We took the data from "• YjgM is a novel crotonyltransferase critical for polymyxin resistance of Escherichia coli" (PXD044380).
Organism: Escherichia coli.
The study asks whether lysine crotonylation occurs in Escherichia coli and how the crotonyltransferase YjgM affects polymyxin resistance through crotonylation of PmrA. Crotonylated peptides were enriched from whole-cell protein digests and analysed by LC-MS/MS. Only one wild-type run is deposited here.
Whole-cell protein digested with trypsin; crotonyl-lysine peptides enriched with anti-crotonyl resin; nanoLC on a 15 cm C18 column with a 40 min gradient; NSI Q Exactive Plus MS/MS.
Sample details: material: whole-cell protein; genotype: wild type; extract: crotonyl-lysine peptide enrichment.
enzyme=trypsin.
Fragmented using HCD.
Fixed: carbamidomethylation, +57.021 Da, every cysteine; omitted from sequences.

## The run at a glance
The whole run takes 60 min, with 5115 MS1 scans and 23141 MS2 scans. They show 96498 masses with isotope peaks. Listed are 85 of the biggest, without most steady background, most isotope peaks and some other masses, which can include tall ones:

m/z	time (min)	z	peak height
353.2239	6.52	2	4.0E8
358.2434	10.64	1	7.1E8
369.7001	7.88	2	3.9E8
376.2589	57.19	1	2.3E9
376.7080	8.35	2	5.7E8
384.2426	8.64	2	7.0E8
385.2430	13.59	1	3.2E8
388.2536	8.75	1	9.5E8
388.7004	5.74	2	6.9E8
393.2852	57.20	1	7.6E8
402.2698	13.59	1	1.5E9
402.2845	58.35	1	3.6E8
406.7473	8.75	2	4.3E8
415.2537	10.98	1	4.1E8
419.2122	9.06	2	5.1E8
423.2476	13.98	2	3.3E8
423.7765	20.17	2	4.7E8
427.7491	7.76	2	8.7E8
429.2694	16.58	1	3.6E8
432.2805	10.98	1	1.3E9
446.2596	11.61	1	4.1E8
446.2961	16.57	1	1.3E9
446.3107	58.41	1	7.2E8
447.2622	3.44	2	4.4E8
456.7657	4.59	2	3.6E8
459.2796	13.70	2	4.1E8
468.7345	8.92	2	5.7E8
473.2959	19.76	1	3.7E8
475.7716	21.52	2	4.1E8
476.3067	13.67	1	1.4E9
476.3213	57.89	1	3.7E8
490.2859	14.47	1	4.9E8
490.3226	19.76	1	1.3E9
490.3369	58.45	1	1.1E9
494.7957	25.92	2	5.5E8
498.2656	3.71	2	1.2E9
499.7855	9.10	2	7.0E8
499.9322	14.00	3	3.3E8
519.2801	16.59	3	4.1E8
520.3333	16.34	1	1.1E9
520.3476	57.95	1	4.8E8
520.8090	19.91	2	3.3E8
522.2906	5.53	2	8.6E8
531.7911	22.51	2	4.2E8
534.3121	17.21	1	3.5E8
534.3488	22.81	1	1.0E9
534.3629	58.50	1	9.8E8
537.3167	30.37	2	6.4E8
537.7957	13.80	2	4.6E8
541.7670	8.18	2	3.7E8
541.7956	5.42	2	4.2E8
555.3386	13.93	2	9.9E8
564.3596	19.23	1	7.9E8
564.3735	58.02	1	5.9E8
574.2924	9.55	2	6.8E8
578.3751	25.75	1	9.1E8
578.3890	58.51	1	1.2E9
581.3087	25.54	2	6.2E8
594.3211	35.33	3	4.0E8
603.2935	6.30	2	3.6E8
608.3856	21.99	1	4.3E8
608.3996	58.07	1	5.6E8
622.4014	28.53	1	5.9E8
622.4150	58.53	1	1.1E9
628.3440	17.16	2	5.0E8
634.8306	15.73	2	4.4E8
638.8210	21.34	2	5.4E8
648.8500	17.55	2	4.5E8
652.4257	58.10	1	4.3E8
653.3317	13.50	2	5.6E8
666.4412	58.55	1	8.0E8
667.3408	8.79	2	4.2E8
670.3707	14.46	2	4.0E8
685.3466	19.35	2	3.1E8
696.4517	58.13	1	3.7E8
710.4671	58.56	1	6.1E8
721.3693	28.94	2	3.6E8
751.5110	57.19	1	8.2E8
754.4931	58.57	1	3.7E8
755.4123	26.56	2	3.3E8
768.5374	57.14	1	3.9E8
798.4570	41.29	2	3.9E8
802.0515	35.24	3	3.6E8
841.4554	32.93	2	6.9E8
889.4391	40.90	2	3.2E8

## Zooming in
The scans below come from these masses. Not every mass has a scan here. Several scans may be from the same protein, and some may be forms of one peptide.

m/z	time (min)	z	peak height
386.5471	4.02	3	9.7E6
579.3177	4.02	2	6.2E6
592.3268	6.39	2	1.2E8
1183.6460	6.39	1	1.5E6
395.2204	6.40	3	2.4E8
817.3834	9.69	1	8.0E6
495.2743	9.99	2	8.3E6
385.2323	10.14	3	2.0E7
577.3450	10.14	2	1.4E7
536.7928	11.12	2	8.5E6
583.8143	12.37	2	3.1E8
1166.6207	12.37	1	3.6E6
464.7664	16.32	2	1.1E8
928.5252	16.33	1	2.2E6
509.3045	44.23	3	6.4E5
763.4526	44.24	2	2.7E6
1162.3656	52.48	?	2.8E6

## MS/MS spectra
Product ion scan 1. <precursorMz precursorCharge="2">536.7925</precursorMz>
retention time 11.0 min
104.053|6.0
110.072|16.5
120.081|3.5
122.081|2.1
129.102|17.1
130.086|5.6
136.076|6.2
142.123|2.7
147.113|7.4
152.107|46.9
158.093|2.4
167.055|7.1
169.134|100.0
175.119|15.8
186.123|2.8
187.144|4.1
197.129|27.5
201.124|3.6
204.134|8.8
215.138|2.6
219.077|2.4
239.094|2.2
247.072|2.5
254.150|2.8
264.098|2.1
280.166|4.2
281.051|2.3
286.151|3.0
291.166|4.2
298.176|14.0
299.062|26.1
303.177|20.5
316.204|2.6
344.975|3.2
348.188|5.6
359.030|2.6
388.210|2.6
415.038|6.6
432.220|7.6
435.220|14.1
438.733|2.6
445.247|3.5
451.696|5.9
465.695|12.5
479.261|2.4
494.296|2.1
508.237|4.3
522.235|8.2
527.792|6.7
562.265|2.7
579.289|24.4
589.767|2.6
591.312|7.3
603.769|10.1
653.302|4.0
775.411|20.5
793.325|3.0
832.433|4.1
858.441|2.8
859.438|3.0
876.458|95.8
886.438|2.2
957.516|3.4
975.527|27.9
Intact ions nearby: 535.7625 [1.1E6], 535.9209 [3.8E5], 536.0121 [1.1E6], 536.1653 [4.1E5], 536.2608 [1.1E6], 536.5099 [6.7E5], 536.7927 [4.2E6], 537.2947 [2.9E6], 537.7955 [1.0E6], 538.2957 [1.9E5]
Suggested sequence: PVTK(cr)FEQR
Estimated probability: 90%
Source protein: tRNA (guanine-N(7)-)-methyltransferase (trmB, P0A8I6)
Ions assigned:
immonium F	120.081
y(1)-NH3+	158.093
a(2)+	169.134
y(1)+	175.119
b(2)+	197.129
internal VT	201.124
b(3)-H2O+	280.166
y(2)-NH3+	286.151
b(3)+	298.176
y(2)+	303.177
y(5)++	388.210
y(3)+	432.220
y(6)++	438.733
internal TK(cr)F	445.247
y(7)-H2O++	479.261
b(4)+	494.296
precursor-H2O++	527.792
y(4)-NH3+	562.265
y(4)+	579.289
y(5)+	775.411
y(6)-H2O+	858.441
y(6)-NH3+	859.438
y(6)+	876.458
y(7)-H2O+	957.516
y(7)+	975.527

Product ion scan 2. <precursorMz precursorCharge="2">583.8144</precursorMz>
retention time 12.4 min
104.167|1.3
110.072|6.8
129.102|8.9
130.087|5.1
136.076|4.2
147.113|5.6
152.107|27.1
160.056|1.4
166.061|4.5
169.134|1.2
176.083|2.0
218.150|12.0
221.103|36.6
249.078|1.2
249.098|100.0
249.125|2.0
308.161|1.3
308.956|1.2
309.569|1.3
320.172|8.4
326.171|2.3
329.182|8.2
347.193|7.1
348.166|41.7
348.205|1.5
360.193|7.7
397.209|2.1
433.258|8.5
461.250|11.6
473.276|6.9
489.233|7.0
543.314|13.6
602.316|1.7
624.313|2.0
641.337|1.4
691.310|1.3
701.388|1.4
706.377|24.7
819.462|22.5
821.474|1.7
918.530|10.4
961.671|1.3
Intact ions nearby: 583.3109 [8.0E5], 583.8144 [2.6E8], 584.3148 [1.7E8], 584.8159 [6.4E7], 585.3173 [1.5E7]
Suggested sequence: (pyro)-QHVIYK(cr)EAK
Estimated probability: 99%
Source protein: Large ribosomal subunit protein bL33 (rpmG, P0A7P1)
Ions assigned:
immonium H	110.072
y(1)-H2O+	129.102
y(1)-NH3+	130.087
immonium Y	136.076
y(1)+	147.113
y(2)+	218.150
a(2)+	221.103
b(2)+	249.098
internal K(cr)E-H2O	308.161
a(3)+	320.172
internal K(cr)E	326.171
y(3)-H2O+	329.182
y(3)+	347.193
b(3)+	348.166
internal YK(cr)	360.193
internal K(cr)EA	397.209
a(4)+	433.258
b(4)+	461.250
internal IYK(cr)	473.276
internal YK(cr)E	489.233
y(4)+	543.314
internal IYK(cr)E	602.316
b(5)+	624.313
y(5)+	706.377
y(6)+	819.462
y(7)+	918.530

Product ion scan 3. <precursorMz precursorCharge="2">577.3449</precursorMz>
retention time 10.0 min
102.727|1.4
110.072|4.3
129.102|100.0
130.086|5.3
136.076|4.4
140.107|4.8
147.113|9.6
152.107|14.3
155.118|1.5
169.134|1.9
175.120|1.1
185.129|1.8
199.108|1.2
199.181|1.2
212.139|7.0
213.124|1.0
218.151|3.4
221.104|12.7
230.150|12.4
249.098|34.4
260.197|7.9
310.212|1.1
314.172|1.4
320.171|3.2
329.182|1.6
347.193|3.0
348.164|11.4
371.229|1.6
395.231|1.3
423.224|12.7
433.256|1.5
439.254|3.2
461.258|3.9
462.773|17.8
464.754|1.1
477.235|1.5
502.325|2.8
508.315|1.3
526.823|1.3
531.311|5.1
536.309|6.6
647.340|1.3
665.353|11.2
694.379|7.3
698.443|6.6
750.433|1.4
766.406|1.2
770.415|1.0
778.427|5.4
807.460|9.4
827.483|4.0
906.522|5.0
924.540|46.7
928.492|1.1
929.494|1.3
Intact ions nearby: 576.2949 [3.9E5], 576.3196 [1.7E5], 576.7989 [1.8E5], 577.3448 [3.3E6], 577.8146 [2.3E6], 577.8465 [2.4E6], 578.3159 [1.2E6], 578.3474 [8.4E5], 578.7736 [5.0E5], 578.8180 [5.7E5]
Suggested sequence: TKPEK(cr)LELK
Estimated probability: 99%
Source protein: Large ribosomal subunit protein bL33 (rpmG, P0A7P1)
Ions assigned:
y(1)-H2O+	129.102
y(1)-NH3+	130.086
y(1)+	147.113
b(2)-H2O+	212.139
b(2)-NH3+	213.124
b(2)+	230.150
y(2)+	260.197
y(3)-H2O+	371.229
internal PEK(cr)	423.224
internal EK(cr)L	439.254
y(7)++	462.773
y(4)+	502.325
y(8)++	526.823
internal PEK(cr)L	536.309
internal PEK(cr)LE	665.353
y(5)+	698.443
y(6)+	827.483
y(7)-H2O+	906.522
y(7)+	924.540

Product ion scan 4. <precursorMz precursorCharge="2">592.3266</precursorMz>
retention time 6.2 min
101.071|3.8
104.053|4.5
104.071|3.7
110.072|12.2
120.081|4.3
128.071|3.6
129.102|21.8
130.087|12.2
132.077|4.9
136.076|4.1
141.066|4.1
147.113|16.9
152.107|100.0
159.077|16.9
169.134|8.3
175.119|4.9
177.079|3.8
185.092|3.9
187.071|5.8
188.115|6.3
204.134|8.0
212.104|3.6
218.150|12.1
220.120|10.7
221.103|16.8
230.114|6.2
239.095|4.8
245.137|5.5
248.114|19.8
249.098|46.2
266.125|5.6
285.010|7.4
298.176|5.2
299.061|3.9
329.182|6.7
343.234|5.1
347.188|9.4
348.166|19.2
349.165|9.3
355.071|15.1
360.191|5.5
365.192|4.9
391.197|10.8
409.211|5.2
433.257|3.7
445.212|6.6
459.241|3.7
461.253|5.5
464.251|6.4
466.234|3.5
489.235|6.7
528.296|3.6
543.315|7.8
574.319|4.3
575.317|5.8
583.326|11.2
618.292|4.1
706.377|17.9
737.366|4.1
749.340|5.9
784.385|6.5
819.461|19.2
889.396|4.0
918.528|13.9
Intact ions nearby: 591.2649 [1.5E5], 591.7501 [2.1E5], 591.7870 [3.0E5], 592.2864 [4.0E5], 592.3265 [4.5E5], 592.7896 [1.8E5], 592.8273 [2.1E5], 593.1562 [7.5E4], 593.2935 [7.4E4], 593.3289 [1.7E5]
Compared with scan 2, the neutral mass is about 17.02 Da heavier. Recurring here: that scan's y(1)+, y(2)+, y(3)+, y(4)+, y(5)+, y(6)+ and y(7)+. Shifted by that mass: that scan's b(2)+ to 266.125, b(3)+ to 365.192.
Suggested sequence: QHVIYK(cr)EAK
Estimated probability: 99%
Source protein: Large ribosomal subunit protein bL33 (rpmG, P0A7P1)
Ions assigned:
a(1)+	101.071
immonium H	110.072
y(1)-H2O+	129.102
y(1)-NH3+	130.087
immonium Y	136.076
y(1)+	147.113
y(2)+	218.150
b(2)-H2O+	248.114
b(2)-NH3+	249.098
b(2)+	266.125
y(3)-H2O+	329.182
y(3)+	347.188
b(3)-NH3+	348.166
b(3)+	365.192
b(4)-NH3+	461.253
internal YK(cr)E	489.235
y(8)++	528.296
y(4)+	543.315
precursor-H2O++	583.326
y(5)+	706.377
y(6)+	819.461
y(7)+	918.528

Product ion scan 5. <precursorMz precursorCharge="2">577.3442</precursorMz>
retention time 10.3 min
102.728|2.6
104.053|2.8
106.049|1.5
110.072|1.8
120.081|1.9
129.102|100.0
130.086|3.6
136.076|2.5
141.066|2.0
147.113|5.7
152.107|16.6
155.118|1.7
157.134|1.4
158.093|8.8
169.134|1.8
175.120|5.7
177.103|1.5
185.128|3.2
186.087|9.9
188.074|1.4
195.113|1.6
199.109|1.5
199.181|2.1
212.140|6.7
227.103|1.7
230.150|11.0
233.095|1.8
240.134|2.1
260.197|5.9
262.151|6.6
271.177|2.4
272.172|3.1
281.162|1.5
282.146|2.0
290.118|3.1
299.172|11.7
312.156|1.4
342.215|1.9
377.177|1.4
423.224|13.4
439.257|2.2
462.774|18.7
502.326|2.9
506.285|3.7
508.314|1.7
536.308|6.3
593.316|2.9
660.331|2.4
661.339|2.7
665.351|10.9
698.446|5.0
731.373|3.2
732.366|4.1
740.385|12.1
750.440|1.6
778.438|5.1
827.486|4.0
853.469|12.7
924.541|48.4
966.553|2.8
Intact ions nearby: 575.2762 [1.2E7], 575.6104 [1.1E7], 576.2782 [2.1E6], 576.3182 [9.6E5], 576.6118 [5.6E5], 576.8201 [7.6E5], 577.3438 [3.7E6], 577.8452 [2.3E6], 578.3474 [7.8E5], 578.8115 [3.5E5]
Same precursor as scan 3 and at about the same time. Shared peaks include that scan's b(2)+, y(1)+, y(2)+, y(4)+, y(5)+, y(6)+, y(7)+ and y(7)++.
Suggested sequence: TKPEK(cr)LELK
Estimated probability: 99%
Source protein: Large ribosomal subunit protein bL33 (rpmG, P0A7P1)
Ions assigned:
y(1)-H2O+	129.102
y(1)-NH3+	130.086
y(1)+	147.113
b(2)-H2O+	212.140
b(2)+	230.150
y(2)+	260.197
internal PEK(cr)	423.224
internal EK(cr)L	439.257
y(7)++	462.774
y(4)+	502.326
internal PEK(cr)L	536.308
internal PEK(cr)LE	665.351
y(5)+	698.446
internal PEK(cr)LEL	778.438
y(6)+	827.486
y(7)+	924.541

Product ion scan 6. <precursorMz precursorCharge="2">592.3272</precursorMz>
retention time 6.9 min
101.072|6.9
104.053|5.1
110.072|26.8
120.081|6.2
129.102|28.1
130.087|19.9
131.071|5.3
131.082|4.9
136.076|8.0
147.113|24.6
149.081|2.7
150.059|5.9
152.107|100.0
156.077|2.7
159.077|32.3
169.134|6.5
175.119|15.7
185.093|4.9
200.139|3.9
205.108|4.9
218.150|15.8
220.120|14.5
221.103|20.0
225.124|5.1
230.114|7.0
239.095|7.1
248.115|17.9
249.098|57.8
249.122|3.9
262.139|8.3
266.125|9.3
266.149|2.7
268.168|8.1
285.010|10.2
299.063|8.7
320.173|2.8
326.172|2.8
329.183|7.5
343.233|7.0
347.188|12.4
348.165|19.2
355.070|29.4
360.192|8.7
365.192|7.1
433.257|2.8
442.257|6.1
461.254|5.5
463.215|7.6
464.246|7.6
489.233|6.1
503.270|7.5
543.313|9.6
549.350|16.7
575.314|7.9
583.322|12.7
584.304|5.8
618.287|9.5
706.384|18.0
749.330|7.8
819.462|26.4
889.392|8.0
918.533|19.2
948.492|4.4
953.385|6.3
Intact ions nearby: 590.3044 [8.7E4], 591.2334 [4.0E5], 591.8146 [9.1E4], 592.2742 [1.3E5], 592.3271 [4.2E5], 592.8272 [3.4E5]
Same precursor as scan 4. Recurring here: scan 4's b(2)+, b(3)+, y(1)+, y(2)+, y(4)+, y(5)+, y(6)+ and y(7)+.
Suggested sequence: QHVIYK(cr)EAK
Estimated probability: 99%
Source protein: Large ribosomal subunit protein bL33 (rpmG, P0A7P1)
Ions assigned:
a(1)+	101.072
immonium H	110.072
y(1)-H2O+	129.102
y(1)-NH3+	130.087
immonium Y	136.076
y(1)+	147.113
y(2)-H2O+	200.139
y(2)+	218.150
b(2)-H2O+	248.115
b(2)-NH3+	249.098
b(2)+	266.125
internal K(cr)E	326.172
y(3)-H2O+	329.183
b(3)-NH3+	348.165
internal YK(cr)	360.192
b(3)+	365.192
b(4)-NH3+	461.254
internal YK(cr)E	489.233
y(4)+	543.313
precursor-H2O++	583.322
y(5)+	706.384
y(6)+	819.462
y(7)+	918.533
b(7)-H2O+	948.492

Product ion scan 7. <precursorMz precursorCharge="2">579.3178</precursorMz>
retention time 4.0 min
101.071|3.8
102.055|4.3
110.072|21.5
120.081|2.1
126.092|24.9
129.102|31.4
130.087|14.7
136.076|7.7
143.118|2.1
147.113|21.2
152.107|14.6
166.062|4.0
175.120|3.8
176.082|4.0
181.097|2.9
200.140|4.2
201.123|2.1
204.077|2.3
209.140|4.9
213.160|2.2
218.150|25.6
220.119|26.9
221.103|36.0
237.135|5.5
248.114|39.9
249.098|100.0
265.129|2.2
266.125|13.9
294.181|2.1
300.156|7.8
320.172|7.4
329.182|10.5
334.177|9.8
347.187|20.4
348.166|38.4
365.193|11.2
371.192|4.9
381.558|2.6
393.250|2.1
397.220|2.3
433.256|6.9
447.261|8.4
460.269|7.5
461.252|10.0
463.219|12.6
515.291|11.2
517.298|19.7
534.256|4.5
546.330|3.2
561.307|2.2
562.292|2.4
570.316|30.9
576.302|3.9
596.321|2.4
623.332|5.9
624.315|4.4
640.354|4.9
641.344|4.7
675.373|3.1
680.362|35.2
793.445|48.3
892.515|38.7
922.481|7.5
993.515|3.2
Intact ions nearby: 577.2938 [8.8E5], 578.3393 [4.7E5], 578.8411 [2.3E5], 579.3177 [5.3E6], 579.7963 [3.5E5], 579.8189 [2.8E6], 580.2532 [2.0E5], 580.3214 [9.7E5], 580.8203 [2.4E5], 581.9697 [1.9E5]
Against scan 4, the neutral mass is about 26.02 Da lighter. The peaks in common include scan 4's b(2)+, b(3)+, y(1)+ and y(2)+. Shifted by that mass, divided by the ion's charge: scan 4's y(4)+ to 517.298, y(5)+ to 680.362, y(6)+ to 793.445, y(7)+ to 892.515, y(8)++ to 515.291.
Suggested sequence: QHVIYK(ac)EAK
Estimated probability: 80%
Also possible: something else (20%)
Source protein: Large ribosomal subunit protein bL33 (rpmG, P0A7P1), if the peptide is right
Ions assigned:
a(1)+	101.071
immonium E	102.055
immonium H	110.072
immonium K(ac)-NH3	126.092
y(1)-H2O+	129.102
y(1)-NH3+	130.087
immonium Y	136.076
immonium K(ac)	143.118
y(1)+	147.113
y(2)-H2O+	200.140
y(2)-NH3+	201.123
internal HV-CO	209.140
internal VI	213.160
y(2)+	218.150
internal HV	237.135
b(2)-H2O+	248.114
b(2)-NH3+	249.098
b(2)+	266.125
internal K(ac)E	300.156
y(3)-H2O+	329.182
internal YK(ac)	334.177
b(3)-NH3+	348.166
b(3)+	365.193
internal K(ac)EA	371.192
internal IYK(ac)	447.261
b(4)-H2O+	460.269
b(4)-NH3+	461.252
internal YK(ac)E	463.219
y(8)++	515.291
y(4)+	517.298
internal YK(ac)EA	534.256
internal VIYK(ac)	546.330
precursor-H2O++	570.316
internal IYK(ac)E	576.302
b(5)-H2O+	623.332
b(5)-NH3+	624.315
b(5)+	641.344
y(5)+	680.362
y(6)+	793.445
y(7)+	892.515
b(7)-H2O+	922.481
b(8)-H2O+	993.515

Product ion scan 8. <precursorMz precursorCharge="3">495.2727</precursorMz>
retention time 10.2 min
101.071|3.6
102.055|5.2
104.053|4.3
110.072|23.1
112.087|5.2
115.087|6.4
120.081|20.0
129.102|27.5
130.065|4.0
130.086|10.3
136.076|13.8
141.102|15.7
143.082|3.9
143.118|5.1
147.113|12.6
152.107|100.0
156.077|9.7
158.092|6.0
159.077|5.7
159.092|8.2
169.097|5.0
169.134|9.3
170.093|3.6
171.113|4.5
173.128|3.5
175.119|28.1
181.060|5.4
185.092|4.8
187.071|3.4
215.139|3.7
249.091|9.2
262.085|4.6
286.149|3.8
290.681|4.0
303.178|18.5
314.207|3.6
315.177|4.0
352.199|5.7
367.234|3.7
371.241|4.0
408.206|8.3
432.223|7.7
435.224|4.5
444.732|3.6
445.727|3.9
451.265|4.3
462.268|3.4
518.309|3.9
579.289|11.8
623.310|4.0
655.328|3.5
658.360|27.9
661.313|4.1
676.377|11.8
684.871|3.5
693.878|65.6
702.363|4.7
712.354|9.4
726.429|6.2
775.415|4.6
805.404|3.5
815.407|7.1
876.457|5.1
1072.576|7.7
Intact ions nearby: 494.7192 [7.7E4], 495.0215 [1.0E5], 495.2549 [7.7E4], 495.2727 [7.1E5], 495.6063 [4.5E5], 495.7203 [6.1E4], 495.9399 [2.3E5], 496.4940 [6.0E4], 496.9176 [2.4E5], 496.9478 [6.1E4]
Relative to scan 1, the neutral mass is about 411.23 Da heavier. Recurring here: that scan's y(1)+, y(2)+, y(3)+, y(4)+, y(5)+ and y(6)+.
Suggested sequence: PASRPVTK(cr)FEQR
Estimated probability: 90%
Source protein: tRNA (guanine-N(7)-)-methyltransferase (trmB, P0A8I6)
Ions assigned:
immonium Q	101.071
immonium E	102.055
immonium R-NH3	112.087
immonium F	120.081
a(2)+	141.102
y(1)-NH3+	158.092
b(2)+	169.097
y(1)+	175.119
y(2)-NH3+	286.149
y(2)+	303.178
internal ASR	315.177
y(3)+	432.223
y(4)+	579.289
y(10)++	658.360
y(11)-H2O++	684.871
y(11)++	693.878
y(5)+	775.415
y(6)+	876.457
y(8)+	1072.576

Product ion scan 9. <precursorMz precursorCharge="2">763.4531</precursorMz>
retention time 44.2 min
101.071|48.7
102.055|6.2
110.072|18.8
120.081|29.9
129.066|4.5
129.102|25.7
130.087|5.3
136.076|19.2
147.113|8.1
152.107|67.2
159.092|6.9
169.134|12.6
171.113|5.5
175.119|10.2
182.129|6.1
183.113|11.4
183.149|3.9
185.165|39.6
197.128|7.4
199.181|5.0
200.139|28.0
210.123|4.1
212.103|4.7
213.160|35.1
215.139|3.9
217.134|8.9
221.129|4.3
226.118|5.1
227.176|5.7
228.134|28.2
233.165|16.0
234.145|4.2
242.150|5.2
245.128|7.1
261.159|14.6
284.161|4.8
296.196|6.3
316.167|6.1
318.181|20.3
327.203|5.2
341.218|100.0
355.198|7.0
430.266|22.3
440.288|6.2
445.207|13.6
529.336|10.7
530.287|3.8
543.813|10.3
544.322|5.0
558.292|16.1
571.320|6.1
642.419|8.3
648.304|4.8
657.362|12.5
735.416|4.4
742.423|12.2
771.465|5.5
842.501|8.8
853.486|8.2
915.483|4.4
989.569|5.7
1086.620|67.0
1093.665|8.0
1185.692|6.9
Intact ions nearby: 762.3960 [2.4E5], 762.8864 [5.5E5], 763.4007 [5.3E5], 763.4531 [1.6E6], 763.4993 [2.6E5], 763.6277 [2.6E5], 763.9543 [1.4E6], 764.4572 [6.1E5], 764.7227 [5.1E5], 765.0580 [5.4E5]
Suggested sequence: IVQVPFAELVK(cr)SK
Estimated probability: 99%
Source protein: tRNA (guanine-N(7)-)-methyltransferase (trmB, P0A8I6)
Ions assigned:
immonium Q	101.071
immonium E	102.055
immonium F	120.081
y(1)-H2O+	129.102
y(1)-NH3+	130.087
y(1)+	147.113
internal VP-CO	169.134
a(2)+	185.165
internal VP	197.128
internal VQ-CO	200.139
b(2)+	213.160
internal PF-CO	217.134
internal VQ	228.134
y(2)+	234.145
internal PF	245.128
internal K(cr)S	284.161
internal VK(cr)	296.196
internal PFA	316.167
internal VQV	327.203
b(3)+	341.218
y(3)+	430.266
b(4)+	440.288
internal PFAE	445.207
y(4)+	529.336
y(9)++	543.813
internal PFAEL	558.292
y(5)+	642.419
internal PFAELV	657.362
y(6)+	771.465
y(7)+	842.501
y(8)+	989.569
y(9)+	1086.620
y(10)+	1185.692

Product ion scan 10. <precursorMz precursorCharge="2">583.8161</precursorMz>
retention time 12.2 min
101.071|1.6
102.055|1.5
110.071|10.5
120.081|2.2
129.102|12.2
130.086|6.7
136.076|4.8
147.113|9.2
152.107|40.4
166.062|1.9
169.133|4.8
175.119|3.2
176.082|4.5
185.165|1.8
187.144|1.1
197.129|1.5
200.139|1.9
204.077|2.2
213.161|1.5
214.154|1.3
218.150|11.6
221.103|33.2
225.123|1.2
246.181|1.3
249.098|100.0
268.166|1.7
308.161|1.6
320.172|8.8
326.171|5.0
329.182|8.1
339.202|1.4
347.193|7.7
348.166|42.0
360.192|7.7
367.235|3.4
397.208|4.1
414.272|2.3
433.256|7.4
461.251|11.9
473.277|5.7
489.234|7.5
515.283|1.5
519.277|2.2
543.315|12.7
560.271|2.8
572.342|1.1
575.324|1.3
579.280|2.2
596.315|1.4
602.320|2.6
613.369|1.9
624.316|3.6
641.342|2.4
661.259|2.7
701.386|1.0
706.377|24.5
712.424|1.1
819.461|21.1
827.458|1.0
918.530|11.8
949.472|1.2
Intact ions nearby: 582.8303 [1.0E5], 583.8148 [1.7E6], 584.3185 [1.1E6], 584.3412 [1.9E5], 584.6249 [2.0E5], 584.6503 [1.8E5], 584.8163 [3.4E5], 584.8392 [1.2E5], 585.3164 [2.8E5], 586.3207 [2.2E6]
Same precursor as scan 2 and at about the same time. Recurring here: that scan's b(5)+, y(1)+, y(2)+, y(3)+, y(4)+, y(5)+, y(6)+ and y(7)+.
Suggested sequence: (pyro)-QHVIYK(cr)EAK
Estimated probability: 99%
Source protein: Large ribosomal subunit protein bL33 (rpmG, P0A7P1)
Ions assigned:
immonium Q	101.071
immonium E	102.055
immonium H	110.071
y(1)-H2O+	129.102
y(1)-NH3+	130.086
immonium Y	136.076
y(1)+	147.113
internal VI-CO	185.165
y(2)-H2O+	200.139
internal VI	213.161
y(2)+	218.150
a(2)+	221.103
b(2)+	249.098
internal K(cr)E-H2O	308.161
a(3)+	320.172
internal K(cr)E	326.171
y(3)-H2O+	329.182
y(3)+	347.193
b(3)+	348.166
internal YK(cr)	360.192
internal K(cr)EA	397.208
a(4)+	433.256
b(4)+	461.251
internal IYK(cr)	473.277
internal YK(cr)E	489.234
y(4)+	543.315
internal YK(cr)EA	560.271
internal VIYK(cr)	572.342
a(5)+	596.315
internal IYK(cr)E	602.320
b(5)+	624.316
y(5)+	706.377
y(6)+	819.461
y(7)+	918.530
b(7)+	949.472

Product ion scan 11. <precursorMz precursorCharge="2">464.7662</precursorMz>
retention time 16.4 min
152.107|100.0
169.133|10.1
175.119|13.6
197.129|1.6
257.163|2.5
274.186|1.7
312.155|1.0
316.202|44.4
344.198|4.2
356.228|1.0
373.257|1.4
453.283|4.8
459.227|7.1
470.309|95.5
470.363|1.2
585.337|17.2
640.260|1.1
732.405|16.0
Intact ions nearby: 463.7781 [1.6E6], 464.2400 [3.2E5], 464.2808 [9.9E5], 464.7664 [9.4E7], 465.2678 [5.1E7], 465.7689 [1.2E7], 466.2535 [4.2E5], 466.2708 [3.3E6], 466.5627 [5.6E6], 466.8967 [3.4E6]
Suggested sequence: K(cr)FDPVVR
Estimated probability: 99%
Source protein: Large ribosomal subunit protein bL33 (rpmG, P0A7P1)
Ions assigned:
a(1)+	169.133
y(1)+	175.119
internal PV	197.129
y(2)-NH3+	257.163
y(2)+	274.186
internal DPV	312.155
a(2)+	316.202
b(2)+	344.198
y(3)-NH3+	356.228
y(3)+	373.257
y(4)-NH3+	453.283
b(3)+	459.227
y(4)+	470.309
y(5)+	585.337
y(6)+	732.405

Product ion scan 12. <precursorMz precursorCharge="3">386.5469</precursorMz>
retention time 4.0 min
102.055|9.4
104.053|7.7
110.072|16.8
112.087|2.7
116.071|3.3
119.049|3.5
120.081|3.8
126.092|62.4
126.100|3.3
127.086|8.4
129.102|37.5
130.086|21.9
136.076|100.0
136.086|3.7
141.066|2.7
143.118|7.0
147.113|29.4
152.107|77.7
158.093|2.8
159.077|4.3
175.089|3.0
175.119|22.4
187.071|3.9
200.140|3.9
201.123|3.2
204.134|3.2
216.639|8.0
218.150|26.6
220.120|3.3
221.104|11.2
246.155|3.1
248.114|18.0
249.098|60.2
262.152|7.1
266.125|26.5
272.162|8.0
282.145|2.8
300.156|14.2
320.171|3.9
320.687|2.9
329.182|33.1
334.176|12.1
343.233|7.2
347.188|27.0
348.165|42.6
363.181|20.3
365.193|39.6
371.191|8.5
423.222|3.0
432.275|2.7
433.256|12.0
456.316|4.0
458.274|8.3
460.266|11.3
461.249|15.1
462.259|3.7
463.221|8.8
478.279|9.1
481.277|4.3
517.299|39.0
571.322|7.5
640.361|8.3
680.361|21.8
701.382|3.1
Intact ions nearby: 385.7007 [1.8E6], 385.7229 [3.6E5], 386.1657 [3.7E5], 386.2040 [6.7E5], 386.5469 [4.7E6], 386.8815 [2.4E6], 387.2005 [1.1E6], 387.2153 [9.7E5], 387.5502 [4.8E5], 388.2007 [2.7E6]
Against scan 4, this peptide measures about 26.02 Da lighter. Shared peaks include scan 4's b(2)+, b(3)+, y(1)+ and y(2)+. Shifted by that mass: scan 4's y(4)+ to 517.299, y(5)+ to 680.361.
Suggested sequence: QHVIYK(ac)EAK
Estimated probability: 90%
Source protein: Large ribosomal subunit protein bL33 (rpmG, P0A7P1)
Ions assigned:
immonium E	102.055
immonium H	110.072
immonium K(ac)-NH3	126.092
y(1)-H2O+	129.102
y(1)-NH3+	130.086
immonium Y	136.076
immonium K(ac)	143.118
y(1)+	147.113
y(2)-H2O+	200.140
y(2)-NH3+	201.123
y(2)+	218.150
b(2)-H2O+	248.114
b(2)-NH3+	249.098
b(2)+	266.125
internal K(ac)E-CO	272.162
internal K(ac)E-H2O	282.145
internal K(ac)E	300.156
y(3)-H2O+	329.182
internal YK(ac)	334.176
b(3)-NH3+	348.165
b(3)+	365.193
internal K(ac)EA	371.191
b(4)-H2O+	460.266
b(4)-NH3+	461.249
internal YK(ac)E	463.221
b(4)+	478.279
y(4)+	517.299
y(5)+	680.361

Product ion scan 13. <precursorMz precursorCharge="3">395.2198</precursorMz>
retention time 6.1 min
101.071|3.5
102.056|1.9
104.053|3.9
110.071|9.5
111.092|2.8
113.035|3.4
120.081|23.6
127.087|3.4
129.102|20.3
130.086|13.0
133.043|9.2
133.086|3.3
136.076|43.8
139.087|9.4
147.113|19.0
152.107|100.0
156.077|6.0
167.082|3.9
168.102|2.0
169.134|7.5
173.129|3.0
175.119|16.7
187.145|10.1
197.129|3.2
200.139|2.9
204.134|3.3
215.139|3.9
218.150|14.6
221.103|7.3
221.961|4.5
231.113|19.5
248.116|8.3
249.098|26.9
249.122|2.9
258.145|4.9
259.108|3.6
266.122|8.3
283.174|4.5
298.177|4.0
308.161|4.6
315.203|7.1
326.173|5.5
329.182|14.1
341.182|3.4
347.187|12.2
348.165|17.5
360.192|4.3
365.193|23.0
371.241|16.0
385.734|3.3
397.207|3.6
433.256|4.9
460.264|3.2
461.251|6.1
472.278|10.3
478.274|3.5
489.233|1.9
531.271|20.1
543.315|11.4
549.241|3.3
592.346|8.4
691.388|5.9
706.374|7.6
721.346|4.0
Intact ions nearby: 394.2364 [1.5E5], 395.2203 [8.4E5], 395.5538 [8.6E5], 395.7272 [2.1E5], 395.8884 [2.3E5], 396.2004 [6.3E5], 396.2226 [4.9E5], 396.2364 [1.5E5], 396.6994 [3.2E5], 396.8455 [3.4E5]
The same neutral mass as scan 4, at another charge and at about the same time. Recurring here: that scan's b(2)+, b(3)+, y(1)+, y(2)+, y(3)+, y(4)+ and y(5)+.
Suggested sequence: QHVIYK(cr)EAK
Estimated probability: 99%
Source protein: Large ribosomal subunit protein bL33 (rpmG, P0A7P1)
Ions assigned:
a(1)+	101.071
immonium E	102.056
immonium H	110.071
y(1)-H2O+	129.102
y(1)-NH3+	130.086
immonium Y	136.076
y(1)+	147.113
y(2)-H2O+	200.139
y(2)+	218.150
b(2)-H2O+	248.116
b(2)-NH3+	249.098
b(2)+	266.122
y(3)-H2O+	329.182
y(3)+	347.187
b(3)-NH3+	348.165
b(3)+	365.193
internal K(cr)EA	397.207
b(4)-H2O+	460.264
b(4)-NH3+	461.251
b(4)+	478.274
internal YK(cr)E	489.233
y(4)+	543.315
y(5)+	706.374

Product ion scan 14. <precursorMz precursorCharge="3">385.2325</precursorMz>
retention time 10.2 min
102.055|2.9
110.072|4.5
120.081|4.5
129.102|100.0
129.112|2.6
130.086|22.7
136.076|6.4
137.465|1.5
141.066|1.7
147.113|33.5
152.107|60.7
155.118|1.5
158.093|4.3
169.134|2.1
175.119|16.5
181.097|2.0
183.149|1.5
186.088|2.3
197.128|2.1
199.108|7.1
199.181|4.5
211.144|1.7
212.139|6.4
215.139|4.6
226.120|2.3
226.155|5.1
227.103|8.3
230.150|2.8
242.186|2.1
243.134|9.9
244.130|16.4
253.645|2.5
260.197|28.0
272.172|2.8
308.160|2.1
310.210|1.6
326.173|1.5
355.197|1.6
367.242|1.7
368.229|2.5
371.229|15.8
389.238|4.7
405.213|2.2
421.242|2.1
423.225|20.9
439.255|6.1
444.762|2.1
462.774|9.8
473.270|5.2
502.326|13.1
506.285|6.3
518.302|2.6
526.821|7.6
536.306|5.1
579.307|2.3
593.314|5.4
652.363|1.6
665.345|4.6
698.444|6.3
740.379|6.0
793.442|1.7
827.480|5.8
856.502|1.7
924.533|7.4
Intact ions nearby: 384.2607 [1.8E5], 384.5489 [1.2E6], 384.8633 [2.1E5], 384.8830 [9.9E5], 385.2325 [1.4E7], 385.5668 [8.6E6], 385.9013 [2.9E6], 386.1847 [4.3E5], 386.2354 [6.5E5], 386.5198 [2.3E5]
The same neutral mass as scan 3, at another charge and at about the same time. Recurring here: scan 3's y(1)+, y(2)+, y(4)+, y(5)+, y(6)+, y(7)+, y(7)++ and y(8)++.
Suggested sequence: TKPEK(cr)LELK
Estimated probability: 99%
Source protein: Large ribosomal subunit protein bL33 (rpmG, P0A7P1)
Ions assigned:
immonium E	102.055
y(1)-H2O+	129.102
y(1)-NH3+	130.086
y(1)+	147.113
b(2)-H2O+	212.139
b(2)+	230.150
y(2)-H2O+	242.186
y(2)+	260.197
internal KPE	355.197
y(3)-H2O+	371.229
y(3)+	389.238
internal PEK(cr)-H2O	405.213
internal EK(cr)L-H2O	421.242
internal PEK(cr)	423.225
internal EK(cr)L	439.255
y(7)++	462.774
y(4)+	502.326
y(8)-NH3++	518.302
y(8)++	526.821
internal PEK(cr)L	536.306
b(5)+	652.363
internal PEK(cr)LE	665.345
y(5)+	698.444
y(6)+	827.480
y(7)+	924.533

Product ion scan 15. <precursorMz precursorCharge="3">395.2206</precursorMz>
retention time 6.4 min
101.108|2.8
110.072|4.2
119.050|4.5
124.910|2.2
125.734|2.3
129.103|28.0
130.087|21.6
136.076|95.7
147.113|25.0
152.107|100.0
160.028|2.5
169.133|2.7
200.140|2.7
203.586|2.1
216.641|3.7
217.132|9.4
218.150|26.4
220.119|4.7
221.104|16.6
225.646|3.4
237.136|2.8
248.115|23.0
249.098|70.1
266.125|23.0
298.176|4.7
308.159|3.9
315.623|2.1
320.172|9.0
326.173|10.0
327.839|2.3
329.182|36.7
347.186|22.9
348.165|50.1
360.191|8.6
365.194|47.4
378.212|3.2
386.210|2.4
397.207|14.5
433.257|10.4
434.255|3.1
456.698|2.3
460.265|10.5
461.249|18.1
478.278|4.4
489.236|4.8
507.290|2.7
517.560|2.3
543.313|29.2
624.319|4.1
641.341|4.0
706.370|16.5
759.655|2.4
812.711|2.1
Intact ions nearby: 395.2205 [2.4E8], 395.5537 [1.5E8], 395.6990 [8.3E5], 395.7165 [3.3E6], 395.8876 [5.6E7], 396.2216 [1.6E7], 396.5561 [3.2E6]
The same neutral mass as scan 6, at another charge. Recurring here: that scan's b(2)+, b(3)+, y(1)+, y(2)+, y(4)+ and y(5)+.
Suggested sequence: QHVIYK(cr)EAK
Estimated probability: 99%
Source protein: Large ribosomal subunit protein bL33 (rpmG, P0A7P1)
Ions assigned:
immonium K	101.108
immonium H	110.072
y(1)-H2O+	129.103
y(1)-NH3+	130.087
immonium Y	136.076
y(1)+	147.113
y(2)-H2O+	200.140
y(2)+	218.150
internal HV	237.136
b(2)-H2O+	248.115
b(2)-NH3+	249.098
b(2)+	266.125
internal K(cr)E-CO	298.176
internal K(cr)E-H2O	308.159
internal K(cr)E	326.173
y(3)-H2O+	329.182
b(3)-NH3+	348.165
internal YK(cr)	360.191
b(3)+	365.194
internal K(cr)EA	397.207
b(4)-H2O+	460.265
b(4)-NH3+	461.249
b(4)+	478.278
internal YK(cr)E	489.236
y(4)+	543.313
b(5)-NH3+	624.319
b(5)+	641.341
y(5)+	706.370

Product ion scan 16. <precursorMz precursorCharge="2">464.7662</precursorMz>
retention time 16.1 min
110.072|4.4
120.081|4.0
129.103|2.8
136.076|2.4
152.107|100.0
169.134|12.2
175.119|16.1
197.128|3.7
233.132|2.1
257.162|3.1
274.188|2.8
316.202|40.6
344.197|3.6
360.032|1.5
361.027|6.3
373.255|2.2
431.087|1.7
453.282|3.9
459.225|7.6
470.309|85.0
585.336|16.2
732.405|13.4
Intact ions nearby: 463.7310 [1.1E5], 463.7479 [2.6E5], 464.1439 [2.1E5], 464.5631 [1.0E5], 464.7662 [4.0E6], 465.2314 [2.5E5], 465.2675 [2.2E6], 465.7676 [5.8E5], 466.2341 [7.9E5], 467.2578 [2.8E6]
The same precursor as scan 11 and at about the same time. Shared peaks include scan 11's b(2)+, b(3)+, y(1)+, y(2)+, y(3)+, y(4)+, y(5)+ and y(6)+.
Suggested sequence: K(cr)FDPVVR
Estimated probability: 99%
Source protein: Large ribosomal subunit protein bL33 (rpmG, P0A7P1)
Ions assigned:
immonium F	120.081
a(1)+	169.134
y(1)+	175.119
internal PV	197.128
y(2)-NH3+	257.162
y(2)+	274.188
a(2)+	316.202
b(2)+	344.197
y(3)+	373.255
y(4)-NH3+	453.282
b(3)+	459.225
y(4)+	470.309
y(5)+	585.336
y(6)+	732.405

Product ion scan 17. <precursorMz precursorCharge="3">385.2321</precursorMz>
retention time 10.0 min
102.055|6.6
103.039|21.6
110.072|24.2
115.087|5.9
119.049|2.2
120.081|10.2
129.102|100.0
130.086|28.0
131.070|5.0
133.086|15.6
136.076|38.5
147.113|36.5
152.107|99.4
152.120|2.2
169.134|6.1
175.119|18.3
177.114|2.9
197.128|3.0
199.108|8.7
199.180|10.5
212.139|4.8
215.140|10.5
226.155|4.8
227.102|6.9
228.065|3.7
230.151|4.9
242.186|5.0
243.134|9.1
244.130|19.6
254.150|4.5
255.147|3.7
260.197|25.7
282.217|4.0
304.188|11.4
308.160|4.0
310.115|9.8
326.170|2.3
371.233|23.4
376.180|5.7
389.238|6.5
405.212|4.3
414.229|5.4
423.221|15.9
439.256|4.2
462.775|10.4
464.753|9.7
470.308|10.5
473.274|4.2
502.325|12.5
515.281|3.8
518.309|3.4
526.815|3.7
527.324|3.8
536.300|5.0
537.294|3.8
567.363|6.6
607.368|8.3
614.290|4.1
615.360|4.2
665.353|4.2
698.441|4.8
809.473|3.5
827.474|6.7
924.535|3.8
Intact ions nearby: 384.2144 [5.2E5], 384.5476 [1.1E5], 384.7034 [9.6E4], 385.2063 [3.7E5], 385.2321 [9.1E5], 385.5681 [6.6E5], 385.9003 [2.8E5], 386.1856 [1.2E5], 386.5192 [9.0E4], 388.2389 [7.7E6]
The same neutral mass as scan 5, in a different charge state and at about the same time. Recurring here: that scan's b(2)+, y(1)+, y(2)+, y(4)+, y(5)+, y(6)+, y(7)+ and y(7)++.
Suggested sequence: TKPEK(cr)LELK
Estimated probability: 99%
Source protein: Large ribosomal subunit protein bL33 (rpmG, P0A7P1)
Ions assigned:
immonium E	102.055
y(1)-H2O+	129.102
y(1)-NH3+	130.086
y(1)+	147.113
b(2)-H2O+	212.139
b(2)+	230.151
y(2)-H2O+	242.186
y(2)+	260.197
y(3)-H2O+	371.233
y(3)+	389.238
internal PEK(cr)-H2O	405.212
internal PEK(cr)	423.221
internal EK(cr)L	439.256
y(7)++	462.775
y(4)+	502.325
y(8)-NH3++	518.309
y(8)++	526.815
internal PEK(cr)LE	665.353
y(5)+	698.441
y(6)-H2O+	809.473
y(6)+	827.474
y(7)+	924.535

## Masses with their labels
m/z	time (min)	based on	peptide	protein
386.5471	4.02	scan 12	QHVIYK(ac)EAK	rpmG
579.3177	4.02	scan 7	QHVIYK(ac)EAK (uncertain)	rpmG, if the peptide is right
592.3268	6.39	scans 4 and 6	QHVIYK(cr)EAK	rpmG
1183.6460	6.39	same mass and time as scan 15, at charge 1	QHVIYK(cr)EAK	rpmG
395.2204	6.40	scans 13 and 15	QHVIYK(cr)EAK	rpmG
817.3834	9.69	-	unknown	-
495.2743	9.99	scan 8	PASRPVTK(cr)FEQR	trmB
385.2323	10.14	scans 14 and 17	TKPEK(cr)LELK	rpmG
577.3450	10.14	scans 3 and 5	TKPEK(cr)LELK	rpmG
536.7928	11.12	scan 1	PVTK(cr)FEQR	trmB
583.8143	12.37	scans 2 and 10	(pyro)-QHVIYK(cr)EAK	rpmG
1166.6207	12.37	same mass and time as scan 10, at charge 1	(pyro)-QHVIYK(cr)EAK	rpmG
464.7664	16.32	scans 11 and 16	K(cr)FDPVVR	rpmG
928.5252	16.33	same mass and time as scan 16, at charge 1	K(cr)FDPVVR	rpmG
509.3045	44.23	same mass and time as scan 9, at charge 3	IVQVPFAELVK(cr)SK	trmB
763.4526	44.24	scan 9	IVQVPFAELVK(cr)SK	trmB
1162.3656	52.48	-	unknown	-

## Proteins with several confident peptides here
- Scans 1, 8 and 9: 3 peptides of tRNA (guanine-N(7)-)-methyltransferase (trmB, P0A8I6). These scans cover residues 156-168 and 211-222 of its 239 residues.
- Scans 2, 3, 4, 5, 6, 10, 11, 12, 13, 14, 15, 16 and 17: 3 peptides of Large ribosomal subunit protein bL33 (rpmG, P0A7P1). These scans cover residues 29-53 of its 55 residues. Scan 7 may belong here too.